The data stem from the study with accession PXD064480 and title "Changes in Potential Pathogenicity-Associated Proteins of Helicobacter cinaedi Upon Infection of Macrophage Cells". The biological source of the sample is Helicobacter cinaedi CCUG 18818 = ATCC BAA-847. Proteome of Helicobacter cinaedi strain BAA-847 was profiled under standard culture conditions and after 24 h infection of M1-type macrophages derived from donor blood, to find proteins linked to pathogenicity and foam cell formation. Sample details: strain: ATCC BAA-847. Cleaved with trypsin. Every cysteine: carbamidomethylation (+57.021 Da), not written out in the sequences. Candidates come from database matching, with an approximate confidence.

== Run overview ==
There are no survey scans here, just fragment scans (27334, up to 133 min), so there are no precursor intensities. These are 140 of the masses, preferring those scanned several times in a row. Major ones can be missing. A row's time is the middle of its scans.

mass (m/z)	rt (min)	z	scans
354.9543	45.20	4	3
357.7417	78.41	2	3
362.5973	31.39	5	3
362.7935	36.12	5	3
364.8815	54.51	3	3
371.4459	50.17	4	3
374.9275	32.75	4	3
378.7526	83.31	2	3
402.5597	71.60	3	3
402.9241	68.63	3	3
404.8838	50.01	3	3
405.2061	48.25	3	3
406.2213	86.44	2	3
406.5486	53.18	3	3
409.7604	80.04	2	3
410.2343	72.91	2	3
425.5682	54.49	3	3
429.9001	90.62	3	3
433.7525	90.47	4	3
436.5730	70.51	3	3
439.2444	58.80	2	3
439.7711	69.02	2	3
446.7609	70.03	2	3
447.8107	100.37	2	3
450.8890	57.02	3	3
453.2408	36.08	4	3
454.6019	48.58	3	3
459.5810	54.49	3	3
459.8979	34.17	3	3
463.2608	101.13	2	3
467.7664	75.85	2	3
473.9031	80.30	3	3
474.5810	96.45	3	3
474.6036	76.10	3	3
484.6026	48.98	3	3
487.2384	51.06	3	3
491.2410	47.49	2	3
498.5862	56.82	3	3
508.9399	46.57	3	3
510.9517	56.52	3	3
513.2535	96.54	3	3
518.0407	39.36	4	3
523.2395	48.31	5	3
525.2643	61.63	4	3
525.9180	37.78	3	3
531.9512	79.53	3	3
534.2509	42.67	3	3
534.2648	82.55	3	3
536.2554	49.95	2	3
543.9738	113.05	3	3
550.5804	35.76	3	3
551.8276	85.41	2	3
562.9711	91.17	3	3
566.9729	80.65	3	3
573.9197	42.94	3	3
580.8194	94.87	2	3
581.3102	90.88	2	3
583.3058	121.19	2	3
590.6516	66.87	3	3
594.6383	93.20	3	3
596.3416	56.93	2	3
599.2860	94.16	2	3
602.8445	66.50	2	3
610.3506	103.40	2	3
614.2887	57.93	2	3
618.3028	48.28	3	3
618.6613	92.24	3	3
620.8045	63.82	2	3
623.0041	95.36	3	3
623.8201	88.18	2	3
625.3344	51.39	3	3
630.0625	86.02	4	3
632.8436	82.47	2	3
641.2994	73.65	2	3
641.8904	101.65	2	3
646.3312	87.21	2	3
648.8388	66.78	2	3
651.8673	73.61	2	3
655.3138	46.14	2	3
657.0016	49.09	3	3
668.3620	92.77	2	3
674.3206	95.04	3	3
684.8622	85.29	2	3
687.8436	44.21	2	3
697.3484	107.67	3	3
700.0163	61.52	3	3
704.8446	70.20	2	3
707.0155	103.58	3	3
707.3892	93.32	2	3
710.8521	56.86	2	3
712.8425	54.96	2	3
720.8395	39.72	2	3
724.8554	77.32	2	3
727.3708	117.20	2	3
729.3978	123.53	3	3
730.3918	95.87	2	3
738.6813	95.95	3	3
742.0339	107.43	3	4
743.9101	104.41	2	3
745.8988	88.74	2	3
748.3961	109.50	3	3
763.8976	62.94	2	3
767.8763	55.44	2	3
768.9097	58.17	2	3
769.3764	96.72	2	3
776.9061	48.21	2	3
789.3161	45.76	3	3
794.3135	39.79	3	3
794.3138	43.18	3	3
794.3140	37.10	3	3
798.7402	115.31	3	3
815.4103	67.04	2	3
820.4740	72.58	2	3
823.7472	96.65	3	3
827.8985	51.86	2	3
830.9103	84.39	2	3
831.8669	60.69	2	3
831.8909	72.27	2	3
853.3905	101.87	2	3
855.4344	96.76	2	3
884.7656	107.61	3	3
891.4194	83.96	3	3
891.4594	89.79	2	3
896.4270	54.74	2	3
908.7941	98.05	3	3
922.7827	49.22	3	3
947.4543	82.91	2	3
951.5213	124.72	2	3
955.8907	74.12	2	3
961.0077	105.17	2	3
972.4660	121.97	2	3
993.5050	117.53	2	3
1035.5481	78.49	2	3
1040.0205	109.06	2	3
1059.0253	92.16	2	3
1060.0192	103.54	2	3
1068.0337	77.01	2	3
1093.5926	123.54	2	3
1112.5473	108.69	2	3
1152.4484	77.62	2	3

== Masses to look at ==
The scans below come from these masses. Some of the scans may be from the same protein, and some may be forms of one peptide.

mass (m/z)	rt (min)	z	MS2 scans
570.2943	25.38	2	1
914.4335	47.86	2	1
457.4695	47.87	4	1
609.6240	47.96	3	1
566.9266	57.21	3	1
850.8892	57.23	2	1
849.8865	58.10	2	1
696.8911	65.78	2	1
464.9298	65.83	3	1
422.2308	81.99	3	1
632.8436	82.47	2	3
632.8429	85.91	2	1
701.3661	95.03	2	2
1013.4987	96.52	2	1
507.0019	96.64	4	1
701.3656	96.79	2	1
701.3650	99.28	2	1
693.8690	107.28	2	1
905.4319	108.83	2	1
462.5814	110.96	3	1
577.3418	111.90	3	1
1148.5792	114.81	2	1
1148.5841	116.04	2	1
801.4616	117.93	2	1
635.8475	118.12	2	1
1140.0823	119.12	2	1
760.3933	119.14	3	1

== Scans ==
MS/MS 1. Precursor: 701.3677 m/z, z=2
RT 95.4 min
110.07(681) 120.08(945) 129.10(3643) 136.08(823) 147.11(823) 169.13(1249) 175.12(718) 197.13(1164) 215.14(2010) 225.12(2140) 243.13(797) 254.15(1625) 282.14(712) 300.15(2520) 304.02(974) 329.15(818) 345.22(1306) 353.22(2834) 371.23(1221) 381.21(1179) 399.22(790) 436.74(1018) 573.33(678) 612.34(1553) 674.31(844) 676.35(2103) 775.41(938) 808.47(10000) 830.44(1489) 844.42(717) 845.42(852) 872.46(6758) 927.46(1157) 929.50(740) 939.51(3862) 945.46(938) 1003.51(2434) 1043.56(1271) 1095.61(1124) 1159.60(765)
ID: ELGVMPVGLSM[+15.9949]PR
P(correct): 0.99
What each peak is: [(175.12, "y1"), (215.14, "a2"), (225.12, "b2-H2O"), (243.13, "b2"), (254.15, "int. PVG"), (282.14, "b3-H2O"), (300.15, "b3"), (371.23, "a4"), (381.21, "b4-H2O"), (399.22, "b4"), (436.74, "y8++"), (612.34, "y6-CH4SO"), (676.35, "y6"), (775.41, "y7"), (808.47, "y8-CH4SO"), (872.46, "y8"), (939.51, "y9-CH4SO"), (1003.51, "y9"), (1159.60, "y11")]

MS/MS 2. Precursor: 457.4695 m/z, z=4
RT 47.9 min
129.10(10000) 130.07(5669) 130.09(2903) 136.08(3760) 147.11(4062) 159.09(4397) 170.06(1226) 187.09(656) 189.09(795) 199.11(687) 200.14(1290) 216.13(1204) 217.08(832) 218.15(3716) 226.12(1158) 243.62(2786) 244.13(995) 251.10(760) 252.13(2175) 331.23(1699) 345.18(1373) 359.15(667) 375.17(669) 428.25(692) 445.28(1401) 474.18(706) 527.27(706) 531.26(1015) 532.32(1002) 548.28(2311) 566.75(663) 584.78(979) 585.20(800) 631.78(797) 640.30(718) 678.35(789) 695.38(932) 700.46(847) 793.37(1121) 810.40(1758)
ID: KSEWQDDKDYSNLAK
P(correct): 0.99
What each peak is: [(129.10, "y1-H2O"), (130.09, "y1-NH3"), (136.08, "Imm-Y"), (147.11, "y1"), (159.09, "Imm-W"), (189.09, "int. SE-CO"), (199.11, "b2-NH3"), (200.14, "y2-H2O"), (216.13, "b2"), (217.08, "int. SE"), (218.15, "y2"), (244.13, "int. DK"), (251.10, "int. YS"), (331.23, "y3"), (345.18, "b3"), (359.15, "int. DDK"), (428.25, "y4-NH3"), (445.28, "y4"), (474.18, "int. DDKD"), (527.27, "y9++"), (531.26, "b4"), (566.75, "b9++"), (584.78, "y10++"), (640.30, "y11-NH3++"), (678.35, "y6-NH3"), (695.38, "y6"), (793.37, "y7-NH3"), (810.40, "y7")]

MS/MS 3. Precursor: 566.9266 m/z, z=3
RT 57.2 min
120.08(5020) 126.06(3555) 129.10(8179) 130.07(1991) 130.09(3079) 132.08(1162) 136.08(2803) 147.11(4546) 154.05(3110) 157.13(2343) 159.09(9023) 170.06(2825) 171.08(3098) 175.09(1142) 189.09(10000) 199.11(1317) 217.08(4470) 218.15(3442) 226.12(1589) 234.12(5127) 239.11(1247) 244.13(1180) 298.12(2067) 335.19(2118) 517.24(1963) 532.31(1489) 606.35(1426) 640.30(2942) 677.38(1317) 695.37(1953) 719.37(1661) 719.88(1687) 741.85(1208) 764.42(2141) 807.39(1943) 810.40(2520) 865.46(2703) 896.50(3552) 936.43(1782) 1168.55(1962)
Relative to scan 2, this peptide measures about 128.09 Da lighter. Recurring here: scan 2's y1, y2, y6 and y7. Shifted by that mass: scan 2's b3 to 217.08 (b2 here).
ID: SEWQDDKDYSNLAK
P(correct): 0.99
What each peak is: [(129.10, "y1-H2O"), (130.09, "y1-NH3"), (136.08, "Imm-Y"), (147.11, "y1"), (159.09, "Imm-W"), (189.09, "a2"), (217.08, "b2"), (218.15, "y2"), (244.13, "int. DK"), (532.31, "y5"), (640.30, "y11-NH3++"), (695.37, "y6"), (741.85, "y12++"), (810.40, "y7"), (1168.55, "y10")]

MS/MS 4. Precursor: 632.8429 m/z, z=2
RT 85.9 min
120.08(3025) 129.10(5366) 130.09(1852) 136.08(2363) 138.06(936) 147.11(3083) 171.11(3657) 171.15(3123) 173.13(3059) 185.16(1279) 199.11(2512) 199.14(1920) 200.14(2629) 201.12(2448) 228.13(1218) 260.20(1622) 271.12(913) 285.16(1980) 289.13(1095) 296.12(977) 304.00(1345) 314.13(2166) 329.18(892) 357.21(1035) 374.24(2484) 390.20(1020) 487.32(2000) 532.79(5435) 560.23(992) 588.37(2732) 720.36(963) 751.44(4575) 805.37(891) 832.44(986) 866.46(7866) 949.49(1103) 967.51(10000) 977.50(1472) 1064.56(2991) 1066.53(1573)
ID: VVAYLESIGDAK
P(correct): 0.90
What each peak is: [(129.10, "y1-H2O"), (130.09, "y1-NH3"), (136.08, "Imm-Y"), (147.11, "y1"), (171.15, "a2"), (199.14, "b2"), (200.14, "y2-H2O"), (201.12, "y2-NH3"), (390.20, "y4"), (832.44, "y8"), (977.50, "y9-H2O"), (1066.53, "y10")]

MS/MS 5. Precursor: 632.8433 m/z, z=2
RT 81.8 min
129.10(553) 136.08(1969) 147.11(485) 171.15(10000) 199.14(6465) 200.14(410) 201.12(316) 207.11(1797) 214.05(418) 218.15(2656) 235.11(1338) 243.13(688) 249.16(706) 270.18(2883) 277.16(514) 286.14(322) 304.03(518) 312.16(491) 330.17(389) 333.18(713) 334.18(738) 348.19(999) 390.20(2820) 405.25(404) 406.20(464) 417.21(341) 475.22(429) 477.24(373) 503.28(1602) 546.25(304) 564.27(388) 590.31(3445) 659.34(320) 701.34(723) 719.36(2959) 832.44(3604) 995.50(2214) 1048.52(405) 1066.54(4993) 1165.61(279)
Same precursor as scan 4, but 4 min earlier. Recurring here: that scan's b2, y1, y4, y8 and y10.
ID: VVAYLESIGDAK
P(correct): 0.99
What each peak is: [(129.10, "y1-H2O"), (136.08, "Imm-Y"), (147.11, "y1"), (171.15, "a2"), (199.14, "b2"), (201.12, "y2-NH3"), (207.11, "int. AY-CO"), (218.15, "y2"), (235.11, "int. AY"), (243.13, "int. LE"), (249.16, "int. YL-CO"), (270.18, "b3"), (277.16, "int. YL"), (286.14, "int. IGD"), (312.16, "int. LES-H2O"), (330.17, "int. LES"), (333.18, "y3"), (334.18, "int. VAY"), (348.19, "int. AYL"), (390.20, "y4"), (406.20, "int. YLE"), (503.28, "y5"), (590.31, "y6"), (701.34, "y7-H2O"), (719.36, "y7"), (832.44, "y8"), (995.50, "y9"), (1048.52, "y10-H2O"), (1066.54, "y10"), (1165.61, "y11")]

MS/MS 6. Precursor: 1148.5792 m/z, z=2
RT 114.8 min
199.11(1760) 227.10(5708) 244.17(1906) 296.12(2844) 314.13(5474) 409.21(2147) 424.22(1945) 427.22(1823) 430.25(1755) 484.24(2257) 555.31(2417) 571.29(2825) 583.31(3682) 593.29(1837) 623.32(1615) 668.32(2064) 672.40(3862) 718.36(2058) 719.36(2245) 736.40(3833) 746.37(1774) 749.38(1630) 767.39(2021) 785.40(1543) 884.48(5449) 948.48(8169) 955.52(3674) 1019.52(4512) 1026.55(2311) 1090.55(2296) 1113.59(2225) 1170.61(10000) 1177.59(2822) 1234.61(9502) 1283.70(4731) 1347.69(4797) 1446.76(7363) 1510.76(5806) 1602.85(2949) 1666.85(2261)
ID: TTPESLGVYLGSAAPDLSTM[+15.9949]IR selected as M+1
P(correct): 0.90
What each peak is: [(296.12, "int. PES-H2O"), (314.13, "int. PES"), (427.22, "int. PESL"), (484.24, "int. PESLG"), (583.31, "int. PESLGV"), (623.32, "y5"), (668.32, "b7-H2O"), (672.40, "y6-CH4SO"), (736.40, "y6"), (767.39, "b8-H2O"), (785.40, "b8"), (884.48, "y8-CH4SO"), (955.52, "y9-CH4SO"), (1019.52, "y9"), (1026.55, "y10-CH4SO"), (1090.55, "y10"), (1113.59, "y11-CH4SO"), (1170.61, "y12-CH4SO"), (1177.59, "y11"), (1234.61, "y12"), (1283.70, "y13-CH4SO"), (1446.76, "y14-CH4SO"), (1510.76, "y14"), (1602.85, "y16-CH4SO"), (1666.85, "y16")]

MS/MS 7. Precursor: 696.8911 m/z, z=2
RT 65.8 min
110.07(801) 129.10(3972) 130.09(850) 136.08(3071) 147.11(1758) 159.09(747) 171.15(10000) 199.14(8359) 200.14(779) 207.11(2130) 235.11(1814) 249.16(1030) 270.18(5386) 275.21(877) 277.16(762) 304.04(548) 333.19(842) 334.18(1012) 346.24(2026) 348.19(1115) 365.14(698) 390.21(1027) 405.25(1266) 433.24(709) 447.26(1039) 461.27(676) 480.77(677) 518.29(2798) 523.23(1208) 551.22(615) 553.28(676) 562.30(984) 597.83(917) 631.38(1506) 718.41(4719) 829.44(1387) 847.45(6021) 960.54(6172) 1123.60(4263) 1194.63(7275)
Against scan 5, the neutral mass is about 128.10 Da heavier. Recurring here: that scan's b2, b3 and y1. Moved by the same mass: scan 5's y2 to 346.24 (y3 here), y3 to 461.27 (y4 here), y4 to 518.29 (y5 here), y5 to 631.38 (y6 here), y6 to 718.41 (y7 here).
ID: VVAYLESIGDAKK
P(correct): 0.99
What each peak is: [(129.10, "y1-H2O"), (130.09, "y1-NH3"), (136.08, "Imm-Y"), (147.11, "y1"), (171.15, "a2"), (199.14, "b2"), (200.14, "int. AK"), (207.11, "int. AY-CO"), (235.11, "int. AY"), (249.16, "int. YL-CO"), (270.18, "b3"), (275.21, "y2"), (277.16, "int. YL"), (334.18, "int. VAY"), (346.24, "y3"), (348.19, "int. AYL"), (405.25, "a4"), (433.24, "b4"), (447.26, "int. VAYL"), (461.27, "y4"), (480.77, "y9++"), (518.29, "y5"), (562.30, "y10++"), (597.83, "y11++"), (631.38, "y6"), (718.41, "y7"), (829.44, "y8-H2O"), (847.45, "y8"), (960.54, "y9"), (1123.60, "y10"), (1194.63, "y11")]

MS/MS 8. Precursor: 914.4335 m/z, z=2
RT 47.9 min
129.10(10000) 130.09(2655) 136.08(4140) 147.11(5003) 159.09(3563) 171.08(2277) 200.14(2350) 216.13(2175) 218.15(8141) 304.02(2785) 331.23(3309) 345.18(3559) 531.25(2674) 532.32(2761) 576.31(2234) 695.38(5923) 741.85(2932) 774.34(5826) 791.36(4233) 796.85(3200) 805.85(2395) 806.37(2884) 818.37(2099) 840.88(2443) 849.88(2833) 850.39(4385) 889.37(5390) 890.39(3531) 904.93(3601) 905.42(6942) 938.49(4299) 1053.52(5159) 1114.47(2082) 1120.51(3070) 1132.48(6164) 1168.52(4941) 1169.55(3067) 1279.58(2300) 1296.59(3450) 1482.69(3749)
ID: KSEWQDDKDYSNLAK selected as M+1
P(correct): 0.99
What each peak is: [(129.10, "y1-H2O"), (130.09, "y1-NH3"), (136.08, "Imm-Y"), (147.11, "y1"), (159.09, "Imm-W"), (200.14, "y2-H2O"), (216.13, "b2"), (218.15, "y2"), (331.23, "y3"), (345.18, "b3"), (531.25, "b4"), (532.32, "y5"), (695.38, "y6"), (741.85, "y12++"), (774.34, "b6"), (796.85, "b13-NH3++"), (806.37, "y13++"), (840.88, "b14++"), (849.88, "y14++"), (850.39, "y14++ M+1"), (889.37, "b7"), (904.93, "precursor-H2O++"), (905.42, "precursor-NH3++"), (938.49, "y8"), (1053.52, "y9"), (1114.47, "b9-H2O"), (1132.48, "b9"), (1168.52, "y10"), (1279.58, "y11-NH3"), (1296.59, "y11"), (1482.69, "y12")]

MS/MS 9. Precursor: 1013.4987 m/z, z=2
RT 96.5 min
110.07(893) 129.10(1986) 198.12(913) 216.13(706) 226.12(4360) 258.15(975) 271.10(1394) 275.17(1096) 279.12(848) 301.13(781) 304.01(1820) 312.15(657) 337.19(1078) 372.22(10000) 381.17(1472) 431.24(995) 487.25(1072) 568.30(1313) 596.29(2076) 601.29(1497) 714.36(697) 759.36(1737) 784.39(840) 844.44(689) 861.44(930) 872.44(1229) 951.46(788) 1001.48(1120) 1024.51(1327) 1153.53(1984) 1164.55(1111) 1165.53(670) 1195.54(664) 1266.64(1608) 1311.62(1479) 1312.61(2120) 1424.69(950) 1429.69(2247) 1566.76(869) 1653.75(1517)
ID: SKGWHYLEYFINDPQK selected as M+1
P(correct): 0.99
What each peak is: [(110.07, "Imm-H"), (129.10, "y1-H2O"), (198.12, "b2-H2O"), (216.13, "b2"), (226.12, "int. PQ"), (258.15, "y2-NH3"), (275.17, "y2"), (301.13, "int. HY"), (372.22, "y3"), (381.17, "int. GWH"), (487.25, "y4"), (568.30, "a5"), (596.29, "b5"), (601.29, "y5"), (759.36, "b6"), (844.44, "a7"), (861.44, "y7"), (872.44, "b7"), (1001.48, "b8"), (1024.51, "y8"), (1153.53, "y9"), (1164.55, "b9"), (1266.64, "y10"), (1311.62, "b10"), (1312.61, "b10 M+1"), (1424.69, "b11"), (1429.69, "y11"), (1566.76, "y12"), (1653.75, "b13")]

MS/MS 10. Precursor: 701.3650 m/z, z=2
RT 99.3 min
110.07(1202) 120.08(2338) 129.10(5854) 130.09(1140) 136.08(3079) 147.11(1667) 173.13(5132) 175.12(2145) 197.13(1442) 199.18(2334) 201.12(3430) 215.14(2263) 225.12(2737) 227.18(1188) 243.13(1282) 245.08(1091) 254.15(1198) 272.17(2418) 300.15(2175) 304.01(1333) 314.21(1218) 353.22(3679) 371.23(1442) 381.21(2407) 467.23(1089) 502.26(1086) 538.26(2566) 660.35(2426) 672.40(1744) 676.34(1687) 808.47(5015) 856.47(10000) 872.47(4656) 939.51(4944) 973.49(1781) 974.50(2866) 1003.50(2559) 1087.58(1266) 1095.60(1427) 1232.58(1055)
Same precursor as scan 1, but 4 min later. A modification may sit on another residue here, which would move the fragments between the two sites. Shared peaks include scan 1's b2, b3, y1 and y9.
ID: ELGVM[+15.9949]PVGLSMPR
P(correct): 0.70
Close rivals: ELGVMPVGLSM[+15.9949]PR (0.30)
The site of the modification is ambiguous.
What each peak is for the leading candidate: [(175.12, "y1"), (215.14, "a2"), (225.12, "b2-H2O"), (243.13, "b2"), (254.15, "int. PVG"), (272.17, "y2"), (300.15, "b3"), (381.21, "b4-H2O"), (502.26, "y9++"), (660.35, "y6"), (856.47, "y8"), (939.51, "y9-CH4SO"), (1003.50, "y9"), (1095.60, "y11-CH4SO")]

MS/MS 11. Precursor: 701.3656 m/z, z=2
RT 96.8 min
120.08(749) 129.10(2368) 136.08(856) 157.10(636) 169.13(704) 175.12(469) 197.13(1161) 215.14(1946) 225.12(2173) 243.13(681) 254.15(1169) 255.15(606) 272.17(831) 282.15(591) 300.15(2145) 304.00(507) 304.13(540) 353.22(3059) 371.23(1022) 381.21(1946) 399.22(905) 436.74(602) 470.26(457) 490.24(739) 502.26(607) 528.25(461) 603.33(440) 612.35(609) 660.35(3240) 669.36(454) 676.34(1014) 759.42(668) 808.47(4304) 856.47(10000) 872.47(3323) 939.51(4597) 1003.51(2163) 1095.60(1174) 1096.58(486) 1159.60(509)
Same precursor as scan 1. A modification may sit on another residue here, which would move the fragments between the two sites. The peaks in common include scan 1's b2, b3, b4, y1, y9 and y11.
ID: ELGVM[+15.9949]PVGLSMPR
P(correct): 0.99
What each peak is: [(129.10, "int. GV-CO"), (157.10, "int. GV"), (169.13, "int. PV-CO"), (175.12, "y1"), (197.13, "int. PV"), (215.14, "a2"), (225.12, "b2-H2O"), (243.13, "b2"), (254.15, "int. PVG"), (255.15, "y2-NH3"), (272.17, "y2"), (282.15, "b3-H2O"), (300.15, "b3"), (304.13, "int. GVM[+15.9949]"), (371.23, "a4"), (381.21, "b4-H2O"), (399.22, "b4"), (470.26, "y9-CH4SO++"), (490.24, "y4"), (502.26, "y9++"), (528.25, "b5-H2O"), (603.33, "y5"), (660.35, "y6"), (669.36, "precursor-CH4SO++"), (759.42, "y7"), (856.47, "y8"), (939.51, "y9-CH4SO"), (1003.51, "y9"), (1095.60, "y11-CH4SO"), (1159.60, "y11")]

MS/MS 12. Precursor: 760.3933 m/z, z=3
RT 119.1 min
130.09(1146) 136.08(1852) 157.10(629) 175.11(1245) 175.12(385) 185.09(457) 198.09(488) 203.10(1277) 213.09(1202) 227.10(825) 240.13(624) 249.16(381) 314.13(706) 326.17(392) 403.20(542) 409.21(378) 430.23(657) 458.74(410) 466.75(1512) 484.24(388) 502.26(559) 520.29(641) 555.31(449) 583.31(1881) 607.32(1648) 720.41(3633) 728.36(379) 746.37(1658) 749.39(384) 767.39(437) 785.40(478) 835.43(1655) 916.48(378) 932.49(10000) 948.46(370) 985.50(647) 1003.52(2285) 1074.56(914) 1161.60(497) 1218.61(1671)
ID: TTPESLGVYLGSAAPDLSTMIR
P(correct): 0.99
What each peak is: [(136.08, "Imm-Y"), (157.10, "int. GV"), (175.11, "a2"), (175.12, "y1"), (185.09, "b2-H2O"), (203.10, "b2"), (213.09, "int. PD"), (227.10, "int. PE"), (240.13, "int. AAP"), (314.13, "int. PES"), (326.17, "int. PDL"), (466.75, "y8++"), (484.24, "int. PESLG"), (502.26, "y9++"), (520.29, "y4"), (583.31, "int. PESLGV"), (607.32, "y5"), (720.41, "y6"), (767.39, "b8-H2O"), (785.40, "b8"), (835.43, "y7"), (932.49, "y8"), (948.46, "b9"), (1003.52, "y9"), (1074.56, "y10"), (1161.60, "y11"), (1218.61, "y12")]

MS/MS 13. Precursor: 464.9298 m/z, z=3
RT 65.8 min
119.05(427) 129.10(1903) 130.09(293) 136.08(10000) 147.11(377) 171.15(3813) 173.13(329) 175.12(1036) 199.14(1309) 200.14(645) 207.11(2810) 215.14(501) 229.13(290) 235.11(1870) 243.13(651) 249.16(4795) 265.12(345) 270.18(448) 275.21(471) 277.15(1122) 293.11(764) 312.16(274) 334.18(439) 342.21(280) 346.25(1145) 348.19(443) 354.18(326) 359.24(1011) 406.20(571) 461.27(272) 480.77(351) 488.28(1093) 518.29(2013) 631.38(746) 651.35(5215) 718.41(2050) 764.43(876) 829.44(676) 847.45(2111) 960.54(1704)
Same neutral mass as scan 7, at another charge and at about the same time. Recurring here: that scan's y3, y4, y5, y6, y7, y8, y9 and y9++.
ID: VVAYLESIGDAKK
P(correct): 0.99
What each peak is: [(129.10, "y1-H2O"), (130.09, "y1-NH3"), (136.08, "Imm-Y"), (147.11, "y1"), (171.15, "a2"), (199.14, "b2"), (200.14, "int. AK"), (207.11, "int. AY-CO"), (215.14, "int. LE-CO"), (235.11, "int. AY"), (243.13, "int. LE"), (270.18, "b3"), (275.21, "y2"), (334.18, "int. VAY"), (346.25, "y3"), (348.19, "int. AYL"), (406.20, "int. YLE"), (461.27, "y4"), (480.77, "y9++"), (518.29, "y5"), (631.38, "y6"), (718.41, "y7"), (829.44, "y8-H2O"), (847.45, "y8"), (960.54, "y9")]
Another precursor seems to contribute: YLYEIAR (2+, m/z 464.25): y1 175.12, b2 277.15, y3 359.24, y4 488.28, y5 651.35, y6 764.43

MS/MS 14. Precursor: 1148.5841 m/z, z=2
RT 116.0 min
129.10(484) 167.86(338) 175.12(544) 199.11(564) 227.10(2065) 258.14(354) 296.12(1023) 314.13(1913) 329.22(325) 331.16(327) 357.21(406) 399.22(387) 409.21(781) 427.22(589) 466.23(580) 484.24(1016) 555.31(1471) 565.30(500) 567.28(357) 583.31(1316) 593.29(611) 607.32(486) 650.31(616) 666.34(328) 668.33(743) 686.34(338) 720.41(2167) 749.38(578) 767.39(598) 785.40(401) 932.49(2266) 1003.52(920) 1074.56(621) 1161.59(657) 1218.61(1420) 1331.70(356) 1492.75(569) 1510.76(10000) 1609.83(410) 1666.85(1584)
ID: TTPESLGVYLGSAAP[+15.9949]DLSTMIR selected as M+1
P(correct): 0.45
Close rivals: TTPESLGVYLGSAAPDLSTM[+15.9949]IR selected as M+1 (0.25); TTP[+15.9949]ESLGVYLGSAAPDLSTMIR selected as M+1 (0.15)
The site of the modification is ambiguous.
What each peak is for the leading candidate: [(175.12, "y1"), (199.11, "int. TP"), (227.10, "int. PE"), (258.14, "int. SLG"), (296.12, "int. PES-H2O"), (314.13, "int. PES"), (357.21, "int. SLGV"), (427.22, "int. PESL"), (484.24, "int. PESLG"), (583.31, "int. PESLGV"), (607.32, "y5"), (668.33, "b7-H2O"), (686.34, "b7"), (720.41, "y6"), (767.39, "b8-H2O"), (785.40, "b8"), (1492.75, "y14-H2O"), (1510.76, "y14"), (1609.83, "y15"), (1666.85, "y16")]

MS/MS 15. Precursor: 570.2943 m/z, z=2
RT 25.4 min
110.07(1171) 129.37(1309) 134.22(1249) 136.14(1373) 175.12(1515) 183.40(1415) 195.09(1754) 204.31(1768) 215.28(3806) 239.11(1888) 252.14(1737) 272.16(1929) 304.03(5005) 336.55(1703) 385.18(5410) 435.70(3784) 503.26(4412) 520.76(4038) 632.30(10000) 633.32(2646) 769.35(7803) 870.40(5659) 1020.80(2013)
ID: VGLTHEAQER
P(correct): 0.99
What each peak is: [(110.07, "Imm-H"), (175.12, "y1"), (239.11, "int. TH"), (272.16, "int. GLT"), (385.18, "y6++"), (435.70, "y7++"), (503.26, "y4"), (520.76, "y9++"), (632.30, "y5"), (769.35, "y6"), (870.40, "y7")]

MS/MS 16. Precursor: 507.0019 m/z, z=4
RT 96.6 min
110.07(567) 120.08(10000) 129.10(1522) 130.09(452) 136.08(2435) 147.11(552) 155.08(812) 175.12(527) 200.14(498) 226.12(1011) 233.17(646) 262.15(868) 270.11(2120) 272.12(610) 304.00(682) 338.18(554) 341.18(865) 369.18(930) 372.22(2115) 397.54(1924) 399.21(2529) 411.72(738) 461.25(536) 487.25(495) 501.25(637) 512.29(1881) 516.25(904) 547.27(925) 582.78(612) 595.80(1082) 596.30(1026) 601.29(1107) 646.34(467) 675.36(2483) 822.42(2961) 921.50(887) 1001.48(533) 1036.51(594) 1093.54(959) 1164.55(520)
ID: SKGWHYLEYFINDPQK
P(correct): 0.90
What each peak is: [(110.07, "Imm-H"), (120.08, "Imm-F"), (129.10, "y1-H2O"), (130.09, "y1-NH3"), (136.08, "Imm-Y"), (147.11, "y1"), (226.12, "int. PQ"), (372.22, "y3"), (487.25, "y4"), (501.25, "b8++"), (582.78, "b9++"), (596.30, "b5"), (601.29, "y5"), (1001.48, "b8"), (1164.55, "b9")]

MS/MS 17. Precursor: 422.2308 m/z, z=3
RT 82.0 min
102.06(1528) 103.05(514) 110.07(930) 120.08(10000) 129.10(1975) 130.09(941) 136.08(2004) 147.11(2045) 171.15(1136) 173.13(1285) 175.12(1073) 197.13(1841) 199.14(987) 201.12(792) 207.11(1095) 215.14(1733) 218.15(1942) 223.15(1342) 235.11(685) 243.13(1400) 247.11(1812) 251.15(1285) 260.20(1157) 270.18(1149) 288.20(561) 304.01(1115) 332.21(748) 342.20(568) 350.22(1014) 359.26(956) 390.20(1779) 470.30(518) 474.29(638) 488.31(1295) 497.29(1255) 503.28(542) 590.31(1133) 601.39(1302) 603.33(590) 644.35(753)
The same neutral mass as scan 4, in a different charge state, but 4 min earlier. Shared peaks include that scan's b2, y1 and y4.
ID: VVAYLESIGDAK
P(correct): 0.99
What each peak is: [(102.06, "Imm-E"), (129.10, "y1-H2O"), (130.09, "y1-NH3"), (136.08, "Imm-Y"), (147.11, "y1"), (171.15, "a2"), (199.14, "b2"), (201.12, "y2-NH3"), (218.15, "y2"), (270.18, "b3"), (390.20, "y4"), (503.28, "y5"), (590.31, "y6")]

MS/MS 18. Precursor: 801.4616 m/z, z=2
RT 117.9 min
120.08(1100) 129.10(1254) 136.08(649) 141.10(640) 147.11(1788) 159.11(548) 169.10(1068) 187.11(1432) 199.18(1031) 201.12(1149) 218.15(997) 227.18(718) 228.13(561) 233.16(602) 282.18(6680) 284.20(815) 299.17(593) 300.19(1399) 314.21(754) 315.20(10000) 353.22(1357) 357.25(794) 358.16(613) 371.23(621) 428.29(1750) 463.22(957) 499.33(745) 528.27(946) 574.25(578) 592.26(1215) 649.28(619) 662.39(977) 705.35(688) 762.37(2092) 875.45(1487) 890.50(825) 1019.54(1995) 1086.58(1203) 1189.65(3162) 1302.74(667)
ID: VSLLGIEDIYAIPAK
P(correct): 0.99
What each peak is: [(129.10, "y1-H2O"), (136.08, "Imm-Y"), (147.11, "y1"), (159.11, "a2"), (169.10, "b2-H2O"), (187.11, "b2"), (199.18, "int. LL-CO"), (201.12, "y2-NH3"), (218.15, "y2"), (227.18, "int. LL"), (282.18, "b3-H2O"), (284.20, "int. LLG"), (300.19, "b3"), (314.21, "int. SLL"), (315.20, "y3"), (353.22, "int. AIPA"), (358.16, "int. IED"), (371.23, "int. SLLG"), (428.29, "y4"), (463.22, "int. DIYA"), (499.33, "y5"), (662.39, "y6"), (890.50, "y8"), (1019.54, "y9"), (1189.65, "y11"), (1302.74, "y12")]

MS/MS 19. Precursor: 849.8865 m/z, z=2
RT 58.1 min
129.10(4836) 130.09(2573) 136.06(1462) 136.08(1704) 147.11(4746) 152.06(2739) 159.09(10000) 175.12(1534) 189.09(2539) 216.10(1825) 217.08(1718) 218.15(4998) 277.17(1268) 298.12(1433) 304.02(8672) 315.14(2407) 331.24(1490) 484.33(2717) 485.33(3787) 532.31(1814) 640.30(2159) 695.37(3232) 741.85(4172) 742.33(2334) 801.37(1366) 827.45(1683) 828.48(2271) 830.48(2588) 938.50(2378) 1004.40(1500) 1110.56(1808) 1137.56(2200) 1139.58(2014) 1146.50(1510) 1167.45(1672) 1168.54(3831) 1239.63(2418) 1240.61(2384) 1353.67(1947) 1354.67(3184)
The same neutral mass as scan 3, in a different charge state. The peaks in common include scan 3's b2, y1, y2, y5, y6, y10 and y12++.
ID: SEWQDDKDYSNLAK
P(correct): 0.99
What each peak is: [(129.10, "y1-H2O"), (130.09, "y1-NH3"), (136.08, "Imm-Y"), (147.11, "y1"), (159.09, "Imm-W"), (189.09, "a2"), (217.08, "b2"), (218.15, "y2"), (315.14, "int. WQ"), (331.24, "y3"), (532.31, "y5"), (640.30, "y11-NH3++"), (695.37, "y6"), (741.85, "y12++"), (938.50, "y8"), (1004.40, "b8"), (1167.45, "b9"), (1168.54, "y10")]

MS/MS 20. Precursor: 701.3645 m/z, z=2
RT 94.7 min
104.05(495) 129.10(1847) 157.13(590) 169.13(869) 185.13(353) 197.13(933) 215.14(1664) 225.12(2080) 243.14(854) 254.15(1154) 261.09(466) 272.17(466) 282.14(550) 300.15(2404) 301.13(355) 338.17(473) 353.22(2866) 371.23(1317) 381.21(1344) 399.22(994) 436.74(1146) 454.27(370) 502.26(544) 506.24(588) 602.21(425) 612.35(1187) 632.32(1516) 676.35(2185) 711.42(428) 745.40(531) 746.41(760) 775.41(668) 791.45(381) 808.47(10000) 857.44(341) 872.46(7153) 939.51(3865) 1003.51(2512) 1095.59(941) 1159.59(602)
The same precursor as scan 11, but 2 min earlier. A modification may sit on another residue here, which would move the fragments between the two sites. The peaks in common include scan 11's b2, b3, b4, y2, y9 and y11.
ID: ELGVMPVGLSM[+15.9949]PR
P(correct): 0.99
What each peak is: [(104.05, "Imm-M"), (169.13, "int. PV-CO"), (197.13, "int. PV"), (215.14, "a2"), (225.12, "b2-H2O"), (243.14, "b2"), (254.15, "int. PVG"), (272.17, "y2"), (282.14, "b3-H2O"), (300.15, "b3"), (371.23, "a4"), (381.21, "b4-H2O"), (399.22, "b4"), (436.74, "y8++"), (506.24, "y4"), (612.35, "y6-CH4SO"), (676.35, "y6"), (775.41, "y7"), (808.47, "y8-CH4SO"), (872.46, "y8"), (939.51, "y9-CH4SO"), (1003.51, "y9"), (1095.59, "y11-CH4SO"), (1159.59, "y11")]

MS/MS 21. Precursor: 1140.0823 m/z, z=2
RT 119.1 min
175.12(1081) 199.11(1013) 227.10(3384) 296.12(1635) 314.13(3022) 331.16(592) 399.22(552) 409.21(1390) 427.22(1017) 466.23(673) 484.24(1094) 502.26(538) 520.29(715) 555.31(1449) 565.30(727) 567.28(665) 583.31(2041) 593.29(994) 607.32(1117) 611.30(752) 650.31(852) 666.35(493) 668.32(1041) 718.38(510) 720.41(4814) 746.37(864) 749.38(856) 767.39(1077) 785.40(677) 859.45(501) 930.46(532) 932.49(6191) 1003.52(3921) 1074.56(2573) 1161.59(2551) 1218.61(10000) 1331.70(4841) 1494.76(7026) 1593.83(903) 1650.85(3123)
Same neutral mass as scan 12, in a different charge state and at about the same time. The peaks in common include that scan's y4, y5, y6, y8, y9, y10, y11 and y12.
ID: TTPESLGVYLGSAAPDLSTMIR
P(correct): 0.98
What each peak is: [(175.12, "y1"), (199.11, "int. TP"), (227.10, "int. PE"), (296.12, "int. PES-H2O"), (314.13, "int. PES"), (427.22, "int. PESL"), (484.24, "int. PESLG"), (520.29, "y4"), (583.31, "int. PESLGV"), (607.32, "y5"), (611.30, "b6-H2O"), (668.32, "b7-H2O"), (720.41, "y6"), (767.39, "b8-H2O"), (785.40, "b8"), (930.46, "b9-H2O"), (932.49, "y8"), (1003.52, "y9"), (1074.56, "y10"), (1161.59, "y11"), (1218.61, "y12"), (1331.70, "y13"), (1494.76, "y14"), (1593.83, "y15"), (1650.85, "y16")]

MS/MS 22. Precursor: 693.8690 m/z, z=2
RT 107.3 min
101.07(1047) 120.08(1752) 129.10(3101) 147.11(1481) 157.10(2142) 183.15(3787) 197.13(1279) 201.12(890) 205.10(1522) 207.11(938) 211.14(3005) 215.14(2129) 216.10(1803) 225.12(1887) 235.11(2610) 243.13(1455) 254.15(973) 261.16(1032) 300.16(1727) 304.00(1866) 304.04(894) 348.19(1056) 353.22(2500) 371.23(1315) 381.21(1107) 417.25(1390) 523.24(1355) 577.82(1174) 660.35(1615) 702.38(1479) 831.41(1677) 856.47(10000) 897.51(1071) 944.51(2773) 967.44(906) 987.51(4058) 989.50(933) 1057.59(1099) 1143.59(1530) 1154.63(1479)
ID: ELGVMPVGLSMPR selected as M+1
P(correct): 0.90
What each peak is: [(215.14, "a2"), (225.12, "b2-H2O"), (243.13, "b2"), (254.15, "int. PVG"), (300.16, "b3"), (381.21, "b4-H2O"), (660.35, "y6"), (856.47, "y8"), (987.51, "y9"), (1143.59, "y11")]

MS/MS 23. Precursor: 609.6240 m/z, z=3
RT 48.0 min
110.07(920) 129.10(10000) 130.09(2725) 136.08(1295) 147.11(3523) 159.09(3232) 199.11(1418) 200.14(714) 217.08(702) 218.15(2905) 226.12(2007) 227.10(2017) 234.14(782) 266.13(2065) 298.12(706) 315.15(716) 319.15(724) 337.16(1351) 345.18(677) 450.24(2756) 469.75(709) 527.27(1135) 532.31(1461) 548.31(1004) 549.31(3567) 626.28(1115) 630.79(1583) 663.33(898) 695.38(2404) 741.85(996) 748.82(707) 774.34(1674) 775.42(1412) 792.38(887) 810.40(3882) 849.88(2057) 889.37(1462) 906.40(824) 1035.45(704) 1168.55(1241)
The same neutral mass as scan 2, in a different charge state and at about the same time. The peaks in common include scan 2's b3, y1, y2, y6, y7 and y9++.
ID: KSEWQDDKDYSNLAK
P(correct): 0.99
What each peak is: [(129.10, "y1-H2O"), (130.09, "y1-NH3"), (136.08, "Imm-Y"), (147.11, "y1"), (159.09, "Imm-W"), (199.11, "b2-NH3"), (200.14, "y2-H2O"), (217.08, "int. SE"), (218.15, "y2"), (315.15, "int. WQ"), (345.18, "b3"), (469.75, "y8++"), (527.27, "y9++"), (532.31, "y5"), (695.38, "y6"), (741.85, "y12++"), (748.82, "b12++"), (774.34, "b6"), (792.38, "y7-H2O"), (810.40, "y7"), (849.88, "y14++"), (889.37, "b7"), (1168.55, "y10")]

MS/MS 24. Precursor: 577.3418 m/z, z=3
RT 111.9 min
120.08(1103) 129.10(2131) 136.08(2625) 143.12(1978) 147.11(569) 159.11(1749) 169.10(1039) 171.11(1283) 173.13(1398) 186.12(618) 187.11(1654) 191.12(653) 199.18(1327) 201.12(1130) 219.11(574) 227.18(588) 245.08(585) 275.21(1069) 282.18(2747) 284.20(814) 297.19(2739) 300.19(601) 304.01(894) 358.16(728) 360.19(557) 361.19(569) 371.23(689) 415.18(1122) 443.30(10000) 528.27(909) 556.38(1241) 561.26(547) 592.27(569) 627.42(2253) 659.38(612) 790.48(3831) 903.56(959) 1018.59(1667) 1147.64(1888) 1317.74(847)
Against scan 18, the neutral mass is about 128.09 Da heavier. The peaks in common include scan 18's b2, b3 and y1. Shifted by that mass: scan 18's y3 to 443.30 (y4 here), y4 to 556.38 (y5 here), y5 to 627.42 (y6 here), y6 to 790.48 (y7 here), y8 to 1018.59 (y9 here).
ID: VSLLGIEDIYAIPAKK
P(correct): 0.99
What each peak is: [(129.10, "y1-H2O"), (136.08, "Imm-Y"), (143.12, "int. LG-CO"), (147.11, "y1"), (159.11, "a2"), (169.10, "b2-H2O"), (171.11, "int. LG"), (173.13, "int. SL-CO"), (187.11, "b2"), (199.18, "int. LL-CO"), (201.12, "int. SL"), (227.18, "int. LL"), (245.08, "int. ED"), (275.21, "y2"), (282.18, "b3-H2O"), (284.20, "int. LLG"), (297.19, "int. PAK"), (300.19, "b3"), (358.16, "int. IED"), (371.23, "int. SLLG"), (415.18, "int. GIED"), (443.30, "y4"), (556.38, "y5"), (627.42, "y6"), (659.38, "y12++"), (790.48, "y7"), (903.56, "y8"), (1018.59, "y9"), (1147.64, "y10"), (1317.74, "y12")]

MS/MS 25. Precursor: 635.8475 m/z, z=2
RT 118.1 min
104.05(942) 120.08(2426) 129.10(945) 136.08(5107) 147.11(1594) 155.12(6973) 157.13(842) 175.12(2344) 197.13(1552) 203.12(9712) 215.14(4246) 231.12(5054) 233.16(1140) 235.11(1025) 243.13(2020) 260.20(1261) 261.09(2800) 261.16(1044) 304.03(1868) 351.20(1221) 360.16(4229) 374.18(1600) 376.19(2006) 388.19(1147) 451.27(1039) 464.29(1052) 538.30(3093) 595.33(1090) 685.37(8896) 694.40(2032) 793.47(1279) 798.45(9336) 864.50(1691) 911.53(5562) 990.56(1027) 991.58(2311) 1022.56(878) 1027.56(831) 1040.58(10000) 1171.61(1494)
ID: VMEILFSYIR
P(correct): 0.99
What each peak is: [(104.05, "Imm-M"), (120.08, "Imm-F"), (136.08, "Imm-Y"), (175.12, "y1"), (203.12, "a2"), (215.14, "int. EI-CO"), (231.12, "b2"), (233.16, "int. LF-CO"), (235.11, "int. FS"), (243.13, "int. EI"), (261.09, "int. ME"), (261.16, "int. LF"), (360.16, "b3"), (374.18, "int. MEI"), (451.27, "y3"), (538.30, "y4"), (685.37, "y5"), (798.45, "y6"), (911.53, "y7"), (1040.58, "y8"), (1171.61, "y9")]

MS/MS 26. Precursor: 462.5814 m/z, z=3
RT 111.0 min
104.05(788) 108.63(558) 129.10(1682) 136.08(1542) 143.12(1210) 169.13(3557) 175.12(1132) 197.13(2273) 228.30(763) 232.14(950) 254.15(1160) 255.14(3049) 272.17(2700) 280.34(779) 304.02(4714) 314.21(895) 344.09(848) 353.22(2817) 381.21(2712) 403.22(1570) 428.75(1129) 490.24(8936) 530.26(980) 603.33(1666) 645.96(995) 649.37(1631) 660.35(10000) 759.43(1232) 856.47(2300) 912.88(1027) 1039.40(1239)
Compared with scan 20, the neutral mass is about 15.99 Da lighter. Shared peaks include scan 20's y2. Shifted by that mass, divided by the ion's charge: that scan's y4 to 490.24, y6 to 660.35, y7 to 759.43, y8 to 856.47, y8++ to 428.75.
ID: ELGVMPVGLSMPR
P(correct): 0.99
What each peak is: [(104.05, "Imm-M"), (169.13, "int. PV-CO"), (175.12, "y1"), (197.13, "int. PV"), (254.15, "int. PVG"), (255.14, "y2-NH3"), (272.17, "y2"), (381.21, "b4-H2O"), (403.22, "y3"), (428.75, "y8++"), (490.24, "y4"), (530.26, "b5"), (603.33, "y5"), (660.35, "y6"), (759.43, "y7"), (856.47, "y8")]

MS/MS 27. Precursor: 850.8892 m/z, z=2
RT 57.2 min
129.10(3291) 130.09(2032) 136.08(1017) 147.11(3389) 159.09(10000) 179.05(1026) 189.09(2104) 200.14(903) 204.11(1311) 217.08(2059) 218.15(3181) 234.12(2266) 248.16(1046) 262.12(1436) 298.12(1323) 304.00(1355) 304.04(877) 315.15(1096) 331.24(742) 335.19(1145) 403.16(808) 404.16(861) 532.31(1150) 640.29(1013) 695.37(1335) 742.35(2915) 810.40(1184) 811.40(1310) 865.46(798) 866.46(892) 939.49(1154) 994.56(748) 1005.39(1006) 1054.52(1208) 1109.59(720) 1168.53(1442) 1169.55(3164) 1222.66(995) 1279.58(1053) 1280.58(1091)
ID: SEWQDDKDYSNLAK selected as M+2
P(correct): 0.98
What each peak is: [(129.10, "y1-H2O"), (130.09, "y1-NH3"), (136.08, "Imm-Y"), (147.11, "y1"), (159.09, "Imm-W"), (189.09, "a2"), (200.14, "y2-H2O"), (217.08, "b2"), (218.15, "y2"), (315.15, "int. WQ"), (331.24, "y3"), (403.16, "b3"), (532.31, "y5"), (640.29, "y11-NH3++"), (695.37, "y6"), (810.40, "y7"), (811.40, "y7 M+1"), (1168.53, "y10"), (1279.58, "y11-NH3"), (1280.58, "y11-NH3 M+1")]

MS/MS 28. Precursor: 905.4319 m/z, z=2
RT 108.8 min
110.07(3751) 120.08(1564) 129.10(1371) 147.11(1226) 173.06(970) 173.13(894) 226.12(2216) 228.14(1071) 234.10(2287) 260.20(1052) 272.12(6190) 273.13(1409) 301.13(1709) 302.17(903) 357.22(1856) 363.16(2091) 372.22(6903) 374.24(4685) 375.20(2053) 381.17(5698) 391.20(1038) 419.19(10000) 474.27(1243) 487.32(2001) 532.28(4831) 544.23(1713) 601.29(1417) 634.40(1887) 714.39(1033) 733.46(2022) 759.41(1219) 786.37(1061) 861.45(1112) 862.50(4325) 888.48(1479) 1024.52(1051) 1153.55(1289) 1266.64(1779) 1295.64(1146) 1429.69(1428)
Against scan 16, this peptide measures about 215.13 Da lighter. Recurring here: that scan's y1, y3 and y5. Shifted by that mass: scan 16's b5 to 381.17 (b3 here), b8 to 786.37 (b6 here).
ID: GWHYLEYFINDPQK
P(correct): 0.99
What each peak is: [(110.07, "Imm-H"), (120.08, "Imm-F"), (129.10, "y1-H2O"), (147.11, "y1"), (363.16, "b3-H2O"), (372.22, "y3"), (375.20, "int. FIN"), (381.17, "b3"), (544.23, "b4"), (601.29, "y5"), (714.39, "y6"), (786.37, "b6"), (861.45, "y7"), (1024.52, "y8"), (1153.55, "y9"), (1266.64, "y10"), (1429.69, "y11")]

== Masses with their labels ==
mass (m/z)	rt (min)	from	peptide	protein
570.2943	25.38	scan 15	VGLTHEAQER	Ubiquinol cytochrome c oxidoreductase (A0AAI8MKV5)
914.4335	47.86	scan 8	KSEWQDDKDYSNLAK selected as M+1	Ubiquinol cytochrome c oxidoreductase (A0AAI8MKV5)
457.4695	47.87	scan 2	KSEWQDDKDYSNLAK	Ubiquinol cytochrome c oxidoreductase (A0AAI8MKV5)
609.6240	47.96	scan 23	KSEWQDDKDYSNLAK	Ubiquinol cytochrome c oxidoreductase (A0AAI8MKV5)
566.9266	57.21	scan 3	SEWQDDKDYSNLAK	Ubiquinol cytochrome c oxidoreductase (A0AAI8MKV5)
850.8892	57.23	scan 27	SEWQDDKDYSNLAK selected as M+2	Ubiquinol cytochrome c oxidoreductase (A0AAI8MKV5)
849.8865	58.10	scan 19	SEWQDDKDYSNLAK	Ubiquinol cytochrome c oxidoreductase (A0AAI8MKV5)
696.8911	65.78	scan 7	VVAYLESIGDAKK	Ubiquinol cytochrome c oxidoreductase (A0AAI8MKV5)
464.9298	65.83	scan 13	VVAYLESIGDAKK	Ubiquinol cytochrome c oxidoreductase (A0AAI8MKV5)
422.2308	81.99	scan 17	VVAYLESIGDAK	Ubiquinol cytochrome c oxidoreductase (A0AAI8MKV5)
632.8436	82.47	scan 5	VVAYLESIGDAK	Ubiquinol cytochrome c oxidoreductase (A0AAI8MKV5)
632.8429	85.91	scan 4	VVAYLESIGDAK	Ubiquinol cytochrome c oxidoreductase (A0AAI8MKV5)
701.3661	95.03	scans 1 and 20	ELGVMPVGLSM[+15.9949]PR	Ubiquinol cytochrome c oxidoreductase (A0AAI8MKV5)
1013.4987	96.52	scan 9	SKGWHYLEYFINDPQK selected as M+1	Ubiquinol cytochrome c oxidoreductase (A0AAI8MKV5)
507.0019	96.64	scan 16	SKGWHYLEYFINDPQK	Ubiquinol cytochrome c oxidoreductase (A0AAI8MKV5)
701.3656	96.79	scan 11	ELGVM[+15.9949]PVGLSMPR	Ubiquinol cytochrome c oxidoreductase (A0AAI8MKV5)
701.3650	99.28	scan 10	ELGVM[+15.9949]PVGLSMPR (site uncertain)	Ubiquinol cytochrome c oxidoreductase (A0AAI8MKV5)
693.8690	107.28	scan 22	ELGVMPVGLSMPR selected as M+1	Ubiquinol cytochrome c oxidoreductase (A0AAI8MKV5)
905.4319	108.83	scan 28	GWHYLEYFINDPQK	Ubiquinol cytochrome c oxidoreductase (A0AAI8MKV5)
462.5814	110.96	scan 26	ELGVMPVGLSMPR	Ubiquinol cytochrome c oxidoreductase (A0AAI8MKV5)
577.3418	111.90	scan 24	VSLLGIEDIYAIPAKK	ybbA
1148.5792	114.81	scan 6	TTPESLGVYLGSAAPDLSTM[+15.9949]IR selected as M+1	Ubiquinol cytochrome c oxidoreductase (A0AAI8MKV5)
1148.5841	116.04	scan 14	TTPESLGVYLGSAAP[+15.9949]DLSTMIR selected as M+1 (site uncertain)	Ubiquinol cytochrome c oxidoreductase (A0AAI8MKV5)
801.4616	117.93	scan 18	VSLLGIEDIYAIPAK	ybbA
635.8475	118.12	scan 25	VMEILFSYIR	ybbA
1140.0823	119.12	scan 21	TTPESLGVYLGSAAPDLSTMIR	Ubiquinol cytochrome c oxidoreductase (A0AAI8MKV5)
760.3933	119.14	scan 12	TTPESLGVYLGSAAPDLSTMIR	Ubiquinol cytochrome c oxidoreductase (A0AAI8MKV5)

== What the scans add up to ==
- Scans 1, 2, 3, 4, 5, 6, 7, 8, 9, 10, 11, 12, 13, 14, 15, 16, 17, 19, 20, 21, 22, 23, 26, 27 and 28: 9 peptides of Ubiquinol cytochrome c oxidoreductase (HCBAA847_0085, A0AAI8MKV5). These scans cover residues 225-262 and 285-335 of its 368 residues.
- Scans 18, 24 and 25: 3 peptides of ABC transporter ATP-binding protein (ybbA, A0AAI8QFW9). These scans cover residues 59-74 and 172-181 of its 216 residues.